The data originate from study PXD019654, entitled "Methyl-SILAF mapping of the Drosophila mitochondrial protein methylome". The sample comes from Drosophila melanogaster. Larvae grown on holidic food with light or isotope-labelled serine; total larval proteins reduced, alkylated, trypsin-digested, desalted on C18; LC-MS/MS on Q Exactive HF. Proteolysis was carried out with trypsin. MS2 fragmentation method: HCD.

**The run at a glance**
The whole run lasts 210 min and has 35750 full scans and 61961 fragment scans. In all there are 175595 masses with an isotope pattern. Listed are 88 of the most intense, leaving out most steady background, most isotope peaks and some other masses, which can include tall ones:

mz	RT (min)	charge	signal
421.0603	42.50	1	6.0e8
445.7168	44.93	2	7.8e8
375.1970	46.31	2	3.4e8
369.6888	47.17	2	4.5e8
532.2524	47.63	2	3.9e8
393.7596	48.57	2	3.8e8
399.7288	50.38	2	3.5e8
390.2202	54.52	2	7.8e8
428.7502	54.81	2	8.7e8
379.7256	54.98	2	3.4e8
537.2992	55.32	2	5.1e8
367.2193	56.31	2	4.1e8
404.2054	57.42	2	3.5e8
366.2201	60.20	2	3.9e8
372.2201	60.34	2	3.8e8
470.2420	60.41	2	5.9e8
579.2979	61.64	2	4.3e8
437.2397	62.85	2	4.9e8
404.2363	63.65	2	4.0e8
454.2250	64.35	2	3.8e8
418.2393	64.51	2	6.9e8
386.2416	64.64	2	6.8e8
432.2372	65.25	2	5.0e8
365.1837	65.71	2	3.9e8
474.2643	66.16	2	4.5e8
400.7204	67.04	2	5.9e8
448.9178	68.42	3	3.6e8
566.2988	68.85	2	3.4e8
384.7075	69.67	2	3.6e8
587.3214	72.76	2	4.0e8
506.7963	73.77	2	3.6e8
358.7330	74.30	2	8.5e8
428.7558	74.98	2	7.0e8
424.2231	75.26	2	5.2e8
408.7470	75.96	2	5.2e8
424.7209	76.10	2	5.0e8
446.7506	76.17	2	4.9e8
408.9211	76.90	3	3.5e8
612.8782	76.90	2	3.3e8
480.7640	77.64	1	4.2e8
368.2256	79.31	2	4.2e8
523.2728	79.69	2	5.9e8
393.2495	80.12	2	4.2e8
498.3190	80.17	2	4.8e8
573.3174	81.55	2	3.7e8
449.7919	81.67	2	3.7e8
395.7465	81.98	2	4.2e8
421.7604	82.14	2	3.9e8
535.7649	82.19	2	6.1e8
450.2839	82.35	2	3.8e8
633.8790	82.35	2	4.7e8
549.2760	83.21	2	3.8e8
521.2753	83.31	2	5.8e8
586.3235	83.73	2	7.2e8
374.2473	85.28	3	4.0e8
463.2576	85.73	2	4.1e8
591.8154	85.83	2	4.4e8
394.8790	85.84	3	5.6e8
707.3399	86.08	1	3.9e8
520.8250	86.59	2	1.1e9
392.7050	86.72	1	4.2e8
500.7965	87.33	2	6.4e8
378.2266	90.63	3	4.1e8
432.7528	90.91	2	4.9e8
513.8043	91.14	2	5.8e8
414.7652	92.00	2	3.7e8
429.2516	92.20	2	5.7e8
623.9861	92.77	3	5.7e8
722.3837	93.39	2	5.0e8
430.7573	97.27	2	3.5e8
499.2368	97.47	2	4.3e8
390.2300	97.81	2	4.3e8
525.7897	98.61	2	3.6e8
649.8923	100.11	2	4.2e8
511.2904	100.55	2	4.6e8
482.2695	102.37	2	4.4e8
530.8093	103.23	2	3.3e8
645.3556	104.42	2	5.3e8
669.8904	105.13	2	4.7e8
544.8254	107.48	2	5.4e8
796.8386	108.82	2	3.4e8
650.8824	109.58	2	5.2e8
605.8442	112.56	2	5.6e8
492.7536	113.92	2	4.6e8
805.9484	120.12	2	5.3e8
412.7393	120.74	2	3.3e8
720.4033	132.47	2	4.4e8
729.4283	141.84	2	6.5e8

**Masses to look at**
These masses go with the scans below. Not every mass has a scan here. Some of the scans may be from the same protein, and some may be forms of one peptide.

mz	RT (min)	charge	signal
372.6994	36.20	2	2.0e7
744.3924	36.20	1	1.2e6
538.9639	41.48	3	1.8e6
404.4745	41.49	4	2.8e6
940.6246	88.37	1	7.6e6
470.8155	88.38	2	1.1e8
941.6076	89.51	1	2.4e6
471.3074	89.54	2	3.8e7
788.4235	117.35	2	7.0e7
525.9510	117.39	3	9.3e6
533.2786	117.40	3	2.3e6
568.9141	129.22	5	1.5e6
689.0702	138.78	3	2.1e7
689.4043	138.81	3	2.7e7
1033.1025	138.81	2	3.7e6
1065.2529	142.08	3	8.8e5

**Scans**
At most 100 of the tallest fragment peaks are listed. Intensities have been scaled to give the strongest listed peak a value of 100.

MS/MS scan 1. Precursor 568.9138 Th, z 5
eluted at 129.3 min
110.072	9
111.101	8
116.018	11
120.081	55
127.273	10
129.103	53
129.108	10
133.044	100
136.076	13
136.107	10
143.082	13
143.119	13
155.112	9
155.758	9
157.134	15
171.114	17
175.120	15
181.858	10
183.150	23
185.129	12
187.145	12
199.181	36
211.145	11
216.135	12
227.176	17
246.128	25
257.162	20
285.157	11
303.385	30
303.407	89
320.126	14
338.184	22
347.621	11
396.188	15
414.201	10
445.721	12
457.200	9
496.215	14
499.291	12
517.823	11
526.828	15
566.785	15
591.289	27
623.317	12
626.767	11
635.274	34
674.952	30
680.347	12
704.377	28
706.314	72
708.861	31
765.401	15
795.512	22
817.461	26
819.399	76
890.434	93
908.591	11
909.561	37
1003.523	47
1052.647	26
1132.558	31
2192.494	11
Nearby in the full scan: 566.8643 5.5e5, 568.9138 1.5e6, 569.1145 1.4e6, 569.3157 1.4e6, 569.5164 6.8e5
Candidate: SKKPIVAAISGVC(+57.02)LGGGLELALAC(+57.02)HYR, probability 0.98
Fragment assignments: 133.04 (imm. C(cam)) | 890.43 (y7+) | 819.40 (y6+) | 706.31 (y5+) | 1003.52 (y8+) | 635.27 (y4+) | 708.86 (y13++) | 1132.56 (y9+) | 1052.65 (b11+) | 183.15 (int. PI-CO) | 338.18 (y2+) | 795.51 (b8+) | 171.11 (int. VA) | 157.13 (int. AI-CO) | 566.79 (y9++) | 175.12 (y1+) | 765.40 (y14++) | 526.83 (b11++) | 143.12 (int. VA-CO) | 136.08 (imm. Y) | 143.08 (int. AA) | 445.72 (y7++) | 216.14 (b2+) | 680.35 (y12++) | 185.13 (int. AI) | 517.82 (b11-H2O++) | 285.16 (int. LGGG) | 211.15 (int. PI) | 908.59 (b9+) | 110.07 (imm. H)

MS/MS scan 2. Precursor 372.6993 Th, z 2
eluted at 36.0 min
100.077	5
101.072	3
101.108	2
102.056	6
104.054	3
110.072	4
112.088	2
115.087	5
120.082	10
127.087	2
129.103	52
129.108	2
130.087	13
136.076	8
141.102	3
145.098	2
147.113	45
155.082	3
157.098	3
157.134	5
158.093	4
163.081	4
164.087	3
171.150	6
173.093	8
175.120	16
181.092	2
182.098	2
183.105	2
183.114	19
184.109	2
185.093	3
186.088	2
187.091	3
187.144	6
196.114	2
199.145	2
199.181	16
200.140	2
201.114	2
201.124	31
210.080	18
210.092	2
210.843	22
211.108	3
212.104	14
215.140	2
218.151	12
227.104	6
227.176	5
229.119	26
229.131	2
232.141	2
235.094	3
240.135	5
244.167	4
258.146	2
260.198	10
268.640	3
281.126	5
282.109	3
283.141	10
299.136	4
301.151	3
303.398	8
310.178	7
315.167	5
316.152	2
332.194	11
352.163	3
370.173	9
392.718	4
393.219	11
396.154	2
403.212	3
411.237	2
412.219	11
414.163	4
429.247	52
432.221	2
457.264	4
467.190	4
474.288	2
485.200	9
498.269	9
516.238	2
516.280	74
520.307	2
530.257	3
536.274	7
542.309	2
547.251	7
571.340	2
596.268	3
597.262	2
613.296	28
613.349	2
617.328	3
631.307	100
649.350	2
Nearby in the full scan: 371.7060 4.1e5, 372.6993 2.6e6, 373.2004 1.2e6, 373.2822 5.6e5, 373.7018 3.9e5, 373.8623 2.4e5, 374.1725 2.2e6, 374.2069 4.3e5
Candidate: IDSPNAK, probability 0.99
Fragment assignments: 631.31 (y6+) | 516.28 (y5+) | 129.10 (y1-H2O+) | 429.25 (y4+) | 147.11 (y1+) | 201.12 (a2+) | 613.30 (y6-H2O+) | 229.12 (b2+) | 212.10 (int. PN) | 130.09 (y1-NH3+) | 218.15 (y2+) | 332.19 (y3+) | 412.22 (y4-NH3+) | 283.14 (int. PNA) | 370.17 (int. SPNA) | 498.27 (y5-H2O+) | 315.17 (y3-NH3+) | 281.13 (int. SPN-H2O) | 414.16 (int. DSPN) | 299.14 (int. SPN) | 158.09 (int. NA-CO) | 157.10 (int. SP-CO) | 185.09 (int. SP) | 211.11 (b2-H2O+) | 184.11 (int. PN-CO) | 200.14 (y2-H2O+) | 411.24 (y4-H2O+) | 316.15 (b3+) | 186.09 (int. NA) | 101.11 (imm. K)

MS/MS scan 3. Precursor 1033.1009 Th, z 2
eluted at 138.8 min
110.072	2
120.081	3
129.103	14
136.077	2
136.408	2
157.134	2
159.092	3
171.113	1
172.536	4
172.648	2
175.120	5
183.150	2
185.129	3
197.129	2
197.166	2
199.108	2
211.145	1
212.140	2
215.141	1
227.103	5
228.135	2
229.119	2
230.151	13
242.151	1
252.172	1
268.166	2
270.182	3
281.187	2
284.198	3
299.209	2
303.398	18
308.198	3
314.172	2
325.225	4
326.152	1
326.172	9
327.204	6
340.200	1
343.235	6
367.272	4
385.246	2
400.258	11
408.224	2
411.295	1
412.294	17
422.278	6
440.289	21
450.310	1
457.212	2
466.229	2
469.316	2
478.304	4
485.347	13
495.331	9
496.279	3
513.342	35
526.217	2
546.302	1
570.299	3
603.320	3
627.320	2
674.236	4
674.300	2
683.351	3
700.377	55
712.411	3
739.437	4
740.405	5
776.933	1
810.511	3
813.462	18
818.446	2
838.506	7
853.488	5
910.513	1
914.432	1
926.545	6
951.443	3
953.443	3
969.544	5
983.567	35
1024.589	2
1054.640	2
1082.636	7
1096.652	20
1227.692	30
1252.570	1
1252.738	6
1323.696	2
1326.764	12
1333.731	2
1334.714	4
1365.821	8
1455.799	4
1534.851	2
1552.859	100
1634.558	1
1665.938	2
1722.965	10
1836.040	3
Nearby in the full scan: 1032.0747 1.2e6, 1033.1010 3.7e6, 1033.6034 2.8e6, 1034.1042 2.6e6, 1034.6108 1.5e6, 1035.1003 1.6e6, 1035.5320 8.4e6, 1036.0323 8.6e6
Candidate: TKLGLPEVMLGLLPGGGGTVR, probability 0.99
Fragment assignments: 1552.86 (y16+) | 700.38 (y8+) | 513.34 (b5+) | 983.57 (y11+) | 1227.69 (y13+) | 1096.65 (y12+) | 813.46 (y9+) | 412.29 (int. KLGL) | 230.15 (b2+) | 485.35 (a5+) | 1326.76 (y14+) | 400.26 (b4+) | 1722.97 (y18+) | 495.33 (b5-H2O+) | 326.17 (int. PEV) | 1365.82 (b13+) | 838.51 (b8+) | 1082.64 (b10+) | 343.24 (b3+) | 1252.74 (b12+) | 926.55 (y10+) | 175.12 (y1+) | 227.10 (int. PE) | 969.54 (b9+) | 325.23 (b3-H2O+) | 1455.80 (y15+) | 739.44 (b7+) | 810.51 (a8+) | 1836.04 (y19+) | 570.30 (int. PEVML) | 284.20 (int. LGL) | 603.32 (y7+) | 683.35 (y8-NH3+) | 212.14 (b2-H2O+) | 627.32 (int. PEVMLG) | 1665.94 (y17+) | 457.21 (int. PEVM) | 1534.85 (y16-H2O+) | 229.12 (int. EV) | 199.11 (int. PE-CO) | 299.21 (int. KLG) | 183.15 (int. LP-CO) | 268.17 (int. GLP) | 1024.59 (precursor-NH3++) | 1054.64 (a10+) | 776.93 (y16++) | 171.11 (int. LG) | 546.30 (y6+) | 211.15 (int. LP)

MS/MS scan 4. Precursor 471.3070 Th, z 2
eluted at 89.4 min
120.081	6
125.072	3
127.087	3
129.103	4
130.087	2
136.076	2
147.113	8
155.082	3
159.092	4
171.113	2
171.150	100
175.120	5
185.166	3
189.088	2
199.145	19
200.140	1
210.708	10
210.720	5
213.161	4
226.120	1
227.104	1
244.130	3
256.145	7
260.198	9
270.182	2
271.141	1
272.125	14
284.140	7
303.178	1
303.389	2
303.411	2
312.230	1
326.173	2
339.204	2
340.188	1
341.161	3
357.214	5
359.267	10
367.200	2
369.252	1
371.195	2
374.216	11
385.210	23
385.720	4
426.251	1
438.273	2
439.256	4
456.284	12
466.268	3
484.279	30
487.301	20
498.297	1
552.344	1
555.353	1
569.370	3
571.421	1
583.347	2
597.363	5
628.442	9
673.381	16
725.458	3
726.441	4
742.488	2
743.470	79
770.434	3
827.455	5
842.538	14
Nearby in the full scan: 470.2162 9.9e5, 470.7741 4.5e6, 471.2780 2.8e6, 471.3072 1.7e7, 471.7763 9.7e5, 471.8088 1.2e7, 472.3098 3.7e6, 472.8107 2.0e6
Candidate: VVN(+0.98)GVLVIK, probability 0.99
Fragment assignments: 171.15 (a2+) | 743.47 (y7+) | 385.21 (int. N(+0.98)GVL) | 199.15 (b2+) | 842.54 (y8+) | 272.13 (int. VN(+0.98)G) | 359.27 (y3+) | 628.44 (y6+) | 260.20 (y2+) | 147.11 (y1+) | 213.16 (int. VL) | 129.10 (y1-H2O+) | 726.44 (y7-NH3+) | 185.17 (int. VL-CO) | 130.09 (y1-NH3+) | 270.18 (int. GVL) | 583.35 (b6+) | 371.20 (b4+) | 571.42 (y5+) | 369.25 (int. GVLV) | 312.23 (int. VLV) | 555.35 (a6+)

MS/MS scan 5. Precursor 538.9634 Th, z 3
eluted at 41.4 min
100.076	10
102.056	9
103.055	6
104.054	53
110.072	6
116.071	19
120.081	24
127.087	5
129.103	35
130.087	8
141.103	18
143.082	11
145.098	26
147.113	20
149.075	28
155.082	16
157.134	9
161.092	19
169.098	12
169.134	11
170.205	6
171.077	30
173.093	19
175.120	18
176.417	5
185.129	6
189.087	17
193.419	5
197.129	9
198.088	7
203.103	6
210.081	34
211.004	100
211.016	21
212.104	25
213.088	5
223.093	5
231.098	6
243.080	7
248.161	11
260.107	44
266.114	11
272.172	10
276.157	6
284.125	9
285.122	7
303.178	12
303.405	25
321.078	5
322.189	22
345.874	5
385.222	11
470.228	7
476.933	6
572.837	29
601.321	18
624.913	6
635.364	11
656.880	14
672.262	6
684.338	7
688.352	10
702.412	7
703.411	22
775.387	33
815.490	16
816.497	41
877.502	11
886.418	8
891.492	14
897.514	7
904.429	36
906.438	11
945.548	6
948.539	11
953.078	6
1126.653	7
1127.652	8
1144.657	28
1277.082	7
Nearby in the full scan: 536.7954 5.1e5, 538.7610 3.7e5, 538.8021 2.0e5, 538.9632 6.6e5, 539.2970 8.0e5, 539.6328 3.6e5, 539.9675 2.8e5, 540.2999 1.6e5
Candidate: STNPAPVANKHLHTK, probability 0.99
Fragment assignments: 129.10 (y1-H2O+) | 171.08 (b2-H2O+) | 572.84 (y10++) | 1144.66 (y10+) | 147.11 (y1+) | 116.07 (y2-NH3++) | 161.09 (a2+) | 189.09 (b2+) | 656.88 (y12++) | 635.36 (y5+) | 248.16 (y2+) | 948.54 (y8+) | 385.22 (y3+) | 877.50 (y7+) | 130.09 (y1-NH3+) | 1127.65 (y10-H2O+ M+1) | 285.12 (b3-H2O+) | 1126.65 (y10-H2O+) | 110.07 (imm. H)

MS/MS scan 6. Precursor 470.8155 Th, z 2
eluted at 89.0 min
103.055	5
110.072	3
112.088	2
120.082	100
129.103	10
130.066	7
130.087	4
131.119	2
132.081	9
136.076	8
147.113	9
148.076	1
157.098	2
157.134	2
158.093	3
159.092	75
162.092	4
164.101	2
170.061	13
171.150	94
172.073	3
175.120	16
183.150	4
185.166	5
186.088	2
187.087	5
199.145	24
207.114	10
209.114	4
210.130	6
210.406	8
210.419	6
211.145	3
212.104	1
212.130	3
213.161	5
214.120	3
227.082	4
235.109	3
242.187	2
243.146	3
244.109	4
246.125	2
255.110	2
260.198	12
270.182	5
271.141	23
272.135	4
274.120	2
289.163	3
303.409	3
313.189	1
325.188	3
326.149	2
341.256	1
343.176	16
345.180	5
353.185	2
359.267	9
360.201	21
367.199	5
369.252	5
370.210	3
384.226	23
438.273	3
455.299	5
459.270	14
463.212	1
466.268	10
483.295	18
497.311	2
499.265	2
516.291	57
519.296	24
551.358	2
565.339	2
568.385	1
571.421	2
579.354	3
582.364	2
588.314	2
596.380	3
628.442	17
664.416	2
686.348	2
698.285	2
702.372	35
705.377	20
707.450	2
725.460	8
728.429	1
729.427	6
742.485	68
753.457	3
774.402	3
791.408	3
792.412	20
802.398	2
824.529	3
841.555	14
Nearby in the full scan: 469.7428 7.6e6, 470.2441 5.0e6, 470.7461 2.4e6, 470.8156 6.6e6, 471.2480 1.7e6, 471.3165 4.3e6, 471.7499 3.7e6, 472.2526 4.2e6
Against scan 4, the neutral mass is about 0.98 Da lighter. Shared peaks include scan 4's b2+, y1+, y2+, y3+, y5+ and y6+. Shifted by that mass: scan 4's b4+ to 370.21, b6+ to 582.36, y7+ to 742.49, y8+ to 841.56.
Candidate: VVNGVLVIK, probability 0.99
Fragment assignments: 171.15 (a2+) | 742.49 (y7+) | 199.15 (b2+) | 384.23 (int. NGVL) | 271.14 (int. VNG) | 628.44 (y6+) | 841.56 (y8+) | 260.20 (y2+) | 129.10 (y1-H2O+) | 359.27 (y3+) | 147.11 (y1+) | 725.46 (y7-NH3+) | 369.25 (int. GVLV) | 270.18 (int. GVL) | 130.09 (y1-NH3+) | 370.21 (b4+) | 824.53 (y8-NH3+) | 565.34 (b6-NH3+) | 571.42 (y5+) | 353.19 (b4-NH3+) | 242.19 (y2-H2O+) | 582.36 (b6+) | 313.19 (b3+) | 341.26 (y3-H2O+)

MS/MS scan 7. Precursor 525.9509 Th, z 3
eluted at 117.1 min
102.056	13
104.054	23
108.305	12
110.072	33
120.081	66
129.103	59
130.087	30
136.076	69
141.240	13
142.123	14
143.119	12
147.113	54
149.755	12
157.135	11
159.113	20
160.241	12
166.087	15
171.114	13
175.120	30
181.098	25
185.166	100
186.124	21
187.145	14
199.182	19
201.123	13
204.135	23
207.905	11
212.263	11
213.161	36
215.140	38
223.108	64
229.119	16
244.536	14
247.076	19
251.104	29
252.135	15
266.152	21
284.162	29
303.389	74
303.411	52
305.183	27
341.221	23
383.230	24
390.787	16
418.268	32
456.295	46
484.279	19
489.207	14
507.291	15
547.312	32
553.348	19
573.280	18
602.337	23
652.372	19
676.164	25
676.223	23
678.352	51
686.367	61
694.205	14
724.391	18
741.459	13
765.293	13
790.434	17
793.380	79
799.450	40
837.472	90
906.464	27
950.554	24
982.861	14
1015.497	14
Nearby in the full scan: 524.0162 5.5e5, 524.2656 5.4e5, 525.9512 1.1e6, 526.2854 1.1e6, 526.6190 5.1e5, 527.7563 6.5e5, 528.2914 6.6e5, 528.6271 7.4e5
Candidate: LTSVPTALDMELTGK, probability 0.99
Fragment assignments: 793.38 (y7+) | 129.10 (y1-H2O+) | 147.11 (y1+) | 678.35 (y6+) | 215.14 (b2+) | 418.27 (y4+) | 547.31 (y5+) | 130.09 (y1-NH3+) | 284.16 (b3-H2O+) | 906.46 (y8+) | 305.18 (y3+) | 383.23 (b4-H2O+) | 204.14 (y2+) | 104.05 (imm. M) | 186.12 (y2-H2O+) | 652.37 (b7-H2O+) | 489.21 (int. LDME) | 187.15 (a2+) | 201.12 (y4-NH3++) | 102.06 (imm. E)

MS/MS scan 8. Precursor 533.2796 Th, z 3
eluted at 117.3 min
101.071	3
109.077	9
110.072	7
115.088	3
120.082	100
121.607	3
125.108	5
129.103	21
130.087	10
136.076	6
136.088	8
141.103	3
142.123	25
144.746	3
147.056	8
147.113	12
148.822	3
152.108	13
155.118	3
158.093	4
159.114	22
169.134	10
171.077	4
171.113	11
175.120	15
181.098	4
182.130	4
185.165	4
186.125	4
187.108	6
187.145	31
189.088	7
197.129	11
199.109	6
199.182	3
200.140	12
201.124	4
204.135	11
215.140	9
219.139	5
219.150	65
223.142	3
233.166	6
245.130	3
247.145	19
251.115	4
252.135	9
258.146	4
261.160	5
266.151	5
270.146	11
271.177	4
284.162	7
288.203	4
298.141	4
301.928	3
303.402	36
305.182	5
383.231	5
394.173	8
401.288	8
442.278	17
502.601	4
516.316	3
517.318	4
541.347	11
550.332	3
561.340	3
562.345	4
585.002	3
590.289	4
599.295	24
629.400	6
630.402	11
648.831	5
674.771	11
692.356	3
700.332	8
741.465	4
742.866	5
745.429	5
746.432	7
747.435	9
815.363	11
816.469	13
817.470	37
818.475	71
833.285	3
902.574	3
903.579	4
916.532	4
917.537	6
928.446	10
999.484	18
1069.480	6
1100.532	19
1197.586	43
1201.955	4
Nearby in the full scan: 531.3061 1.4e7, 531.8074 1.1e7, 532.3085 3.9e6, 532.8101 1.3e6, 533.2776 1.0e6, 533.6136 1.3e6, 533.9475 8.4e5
Against scan 7, this peptide measures about 21.99 Da heavier. Recurring here: that scan's b2+, y1+, y2+ and y3+. Shifted by that mass: scan 7's y6+ to 700.33, y7+ to 815.36, y8+ to 928.45.
Candidate: LTSVPTALDMELTGK + a sodium ion in place of a proton (+21.982 Da) (site open), probability 0.90
Fragment assignments: 1197.59 (y11+) | 187.15 (a2+) | 599.30 (y11++) | 129.10 (y1-H2O+) | 1100.53 (y10+) | 999.48 (y9+) | 147.11 (y1+) | 204.14 (y2+) | 815.36 (y7+) | 270.15 (int. PTA) | 197.13 (b2-H2O+) | 130.09 (y1-NH3+) | 928.45 (y8+) | 215.14 (b2+) | 252.14 (int. PTA-H2O) | 700.33 (y6+) | 284.16 (b3-H2O+) | 187.11 (y2-NH3+) | 305.18 (y3+) | 742.87 (y14++) | 383.23 (b4-H2O+) | 648.83 (y12++) | 201.12 (y4-NH3++) | 590.29 (y11-H2O++) | 186.13 (y2-H2O+)

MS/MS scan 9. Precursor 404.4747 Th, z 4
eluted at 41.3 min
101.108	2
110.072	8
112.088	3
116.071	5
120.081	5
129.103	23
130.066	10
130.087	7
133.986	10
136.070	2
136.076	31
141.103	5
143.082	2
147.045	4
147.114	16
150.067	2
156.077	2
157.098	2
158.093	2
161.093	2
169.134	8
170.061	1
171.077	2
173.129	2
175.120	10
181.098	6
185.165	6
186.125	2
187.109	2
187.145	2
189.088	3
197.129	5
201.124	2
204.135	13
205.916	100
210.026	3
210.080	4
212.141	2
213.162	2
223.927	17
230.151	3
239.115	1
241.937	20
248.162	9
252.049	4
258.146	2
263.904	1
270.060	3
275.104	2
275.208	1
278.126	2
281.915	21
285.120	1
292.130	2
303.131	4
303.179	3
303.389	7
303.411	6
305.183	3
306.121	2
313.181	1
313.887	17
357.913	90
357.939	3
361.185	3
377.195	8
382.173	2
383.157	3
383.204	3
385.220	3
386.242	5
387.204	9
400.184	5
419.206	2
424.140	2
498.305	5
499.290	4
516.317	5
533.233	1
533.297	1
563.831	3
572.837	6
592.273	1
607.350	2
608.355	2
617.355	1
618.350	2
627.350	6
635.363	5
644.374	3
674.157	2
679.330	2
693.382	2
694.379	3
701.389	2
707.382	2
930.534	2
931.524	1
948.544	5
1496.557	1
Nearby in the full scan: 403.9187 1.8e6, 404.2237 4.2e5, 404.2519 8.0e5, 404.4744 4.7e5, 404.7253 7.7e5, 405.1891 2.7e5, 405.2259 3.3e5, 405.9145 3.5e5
The same neutral mass as scan 5, at another charge and at about the same time. The peaks in common include scan 5's b2+, y1+, y2+, y3+, y5+, y8+ and y10++.
Candidate: STNPAPVANKHLHTK, probability 0.99
Fragment assignments: 129.10 (y1-H2O+) | 147.11 (y1+) | 248.16 (y2+) | 110.07 (imm. H) | 130.09 (y1-NH3+) | 572.84 (y10++) | 948.54 (y8+) | 635.36 (y5+) | 400.18 (b4+) | 116.07 (y2-NH3++) | 498.31 (y4+) | 303.13 (b3+) | 383.16 (b4-NH3+) | 563.83 (y10-H2O++) | 230.15 (y2-H2O+) | 385.22 (y3+) | 189.09 (b2+) | 161.09 (a2+) | 101.11 (imm. K) | 171.08 (b2-H2O+) | 930.53 (y8-H2O+) | 608.36 (y11++) | 382.17 (b4-H2O+) | 617.36 (y5-H2O+) | 285.12 (b3-H2O+) | 931.52 (y8-NH3+)

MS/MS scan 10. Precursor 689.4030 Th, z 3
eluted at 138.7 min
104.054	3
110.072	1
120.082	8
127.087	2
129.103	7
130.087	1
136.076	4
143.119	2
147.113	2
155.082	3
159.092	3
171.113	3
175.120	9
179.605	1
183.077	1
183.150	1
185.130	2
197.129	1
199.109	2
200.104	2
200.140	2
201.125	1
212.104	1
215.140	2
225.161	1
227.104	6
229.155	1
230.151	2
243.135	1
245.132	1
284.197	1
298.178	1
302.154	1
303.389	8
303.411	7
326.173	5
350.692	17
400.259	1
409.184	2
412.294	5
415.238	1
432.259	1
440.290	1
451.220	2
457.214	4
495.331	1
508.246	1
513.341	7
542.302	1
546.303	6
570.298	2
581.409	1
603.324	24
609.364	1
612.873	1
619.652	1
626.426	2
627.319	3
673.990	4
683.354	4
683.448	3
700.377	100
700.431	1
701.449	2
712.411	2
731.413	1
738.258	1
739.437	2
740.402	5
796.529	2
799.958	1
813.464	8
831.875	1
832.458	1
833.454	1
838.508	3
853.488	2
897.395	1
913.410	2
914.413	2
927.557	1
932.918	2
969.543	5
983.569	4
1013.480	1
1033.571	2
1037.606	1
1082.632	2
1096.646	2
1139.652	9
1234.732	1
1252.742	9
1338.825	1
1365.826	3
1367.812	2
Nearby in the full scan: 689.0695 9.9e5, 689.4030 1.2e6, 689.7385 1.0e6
Candidate: TKLGLPEVMLGLLPGGGGTVR picked at isotope +1, probability 0.99
Fragment assignments: 700.38 (y8+) | 603.32 (y7+) | 350.69 (y8++) | 1139.65 (b11+) | 175.12 (y1+) | 1252.74 (b12+) | 813.46 (y9+) | 513.34 (b5+) | 546.30 (y6+) | 227.10 (int. PE) | 969.54 (b9+) | 326.17 (int. PEV) | 412.29 (int. KLGL) | 983.57 (y11+) | 457.21 (int. PEVM) | 683.35 (y8-NH3+) | 155.08 (int. PG) | 627.32 (int. PEVMLG) | 104.05 (imm. M) | 1365.83 (b13+) | 171.11 (int. LG) | 838.51 (b8+) | 230.15 (b2+) | 1082.63 (b10+) | 739.44 (b7+) | 570.30 (int. PEVML) | 143.12 (int. LG-CO) | 199.11 (int. PE-CO) | 1096.65 (y12+) | 127.09 (int. PG-CO) | 201.13 (int. TV) | 284.20 (int. LGL) | 212.10 (int. PGG) | 302.15 (int. MLG) | 400.26 (b4+) | 495.33 (b5-H2O+) | 245.13 (int. ML) | 1234.73 (b12-H2O+) | 415.24 (int. MLGL) | 432.26 (y4+)

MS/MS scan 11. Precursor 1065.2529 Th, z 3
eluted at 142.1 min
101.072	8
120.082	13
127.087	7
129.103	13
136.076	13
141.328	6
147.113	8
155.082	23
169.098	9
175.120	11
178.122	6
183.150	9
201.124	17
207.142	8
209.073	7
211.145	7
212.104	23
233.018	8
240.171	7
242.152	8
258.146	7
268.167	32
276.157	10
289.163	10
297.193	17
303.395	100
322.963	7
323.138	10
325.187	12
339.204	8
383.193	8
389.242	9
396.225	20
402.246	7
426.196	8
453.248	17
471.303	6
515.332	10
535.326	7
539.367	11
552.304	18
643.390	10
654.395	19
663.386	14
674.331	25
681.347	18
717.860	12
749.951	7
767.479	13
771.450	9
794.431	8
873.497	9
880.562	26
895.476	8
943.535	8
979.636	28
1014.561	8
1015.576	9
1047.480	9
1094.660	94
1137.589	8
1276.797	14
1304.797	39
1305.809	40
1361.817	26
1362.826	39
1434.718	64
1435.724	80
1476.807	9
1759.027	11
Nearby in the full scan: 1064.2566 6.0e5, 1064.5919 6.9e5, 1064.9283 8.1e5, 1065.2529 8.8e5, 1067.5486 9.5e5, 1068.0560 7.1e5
Candidate: RLGIVDLLVDPLGPGLQ(+0.98)PAEQNTIEYLEK picked at isotope +2, probability 0.50 / RLGIVDLLVDPLGPGLQPAEQNTIEYLEK picked at isotope +3, probability 0.40
Deamidation and a 13C precursor both add about 1 Da.
Fragment assignments for the first candidate: 1094.66 (b10+) | 1435.72 (y12+ M+1) | 1434.72 (y12+) | 1305.81 (b12+ M+1) | 1362.83 (b13+ M+1) | 1304.80 (b12+) | 268.17 (int. PLG) | 979.64 (b9+) | 880.56 (b8+) | 1361.82 (b13+) | 212.10 (int. GPG) | 654.40 (b6+) | 552.30 (y4+) | 681.35 (y5+) | 1276.80 (a12+) | 136.08 (imm. Y) | 767.48 (b7+) | 129.10 (y1-H2O+) | 717.86 (y12++) | 325.19 (int. LGPG) | 539.37 (b5+) | 276.16 (y2+) | 389.24 (y3+) | 794.43 (y6+) | 895.48 (y7+) | 383.19 (int. DPLG) | 101.07 (imm. Q) | 1137.59 (y9+) | 426.20 (int. PAEQ) | 147.11 (y1+) | 127.09 (b2-NH3++) | 258.15 (y2-H2O+) | 535.33 (int. PLGPGL)

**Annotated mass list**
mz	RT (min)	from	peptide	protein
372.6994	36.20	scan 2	IDSPNAK	Mtpalpha
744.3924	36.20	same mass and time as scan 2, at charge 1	IDSPNAK	Mtpalpha
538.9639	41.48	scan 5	STNPAPVANKHLHTK	Mtpalpha
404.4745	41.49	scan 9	STNPAPVANKHLHTK	Mtpalpha
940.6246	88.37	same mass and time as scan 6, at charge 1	VVNGVLVIK	Mtpalpha
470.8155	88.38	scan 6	VVNGVLVIK	Mtpalpha
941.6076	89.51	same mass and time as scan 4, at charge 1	VVN(+0.98)GVLVIK	Mtpalpha
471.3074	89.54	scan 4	VVN(+0.98)GVLVIK	Mtpalpha
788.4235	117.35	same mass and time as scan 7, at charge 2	LTSVPTALDMELTGK	Mtpalpha
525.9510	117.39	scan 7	LTSVPTALDMELTGK	Mtpalpha
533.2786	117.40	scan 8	LTSVPTALDMELTGK with a sodium ion in place of a proton (+21.982 Da); the site is not settled	Mtpalpha
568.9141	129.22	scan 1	SKKPIVAAISGVC(+57.02)LGGGLELALAC(+57.02)HYR	Mtpalpha
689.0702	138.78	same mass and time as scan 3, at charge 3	TKLGLPEVMLGLLPGGGGTVR	Mtpalpha
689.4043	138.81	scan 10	TKLGLPEVMLGLLPGGGGTVR picked at isotope +1	Mtpalpha
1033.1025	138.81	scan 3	TKLGLPEVMLGLLPGGGGTVR	Mtpalpha
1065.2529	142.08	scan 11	RLGIVDLLVDPLGPGLQ(+0.98)PAEQNTIEYLEK picked at isotope +2 (uncertain)	Mtpalpha

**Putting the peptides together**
- Scans 1, 2, 3, 4, 5, 6, 7, 8, 9, 10 and 11: 7 peptides of Trifunctional enzyme subunit alpha, mitochondrial (Mtpalpha, Q9V397). These scans cover residues 41-71, 144-170, 178-198, 202-216 and 225-253 of its 783 residues.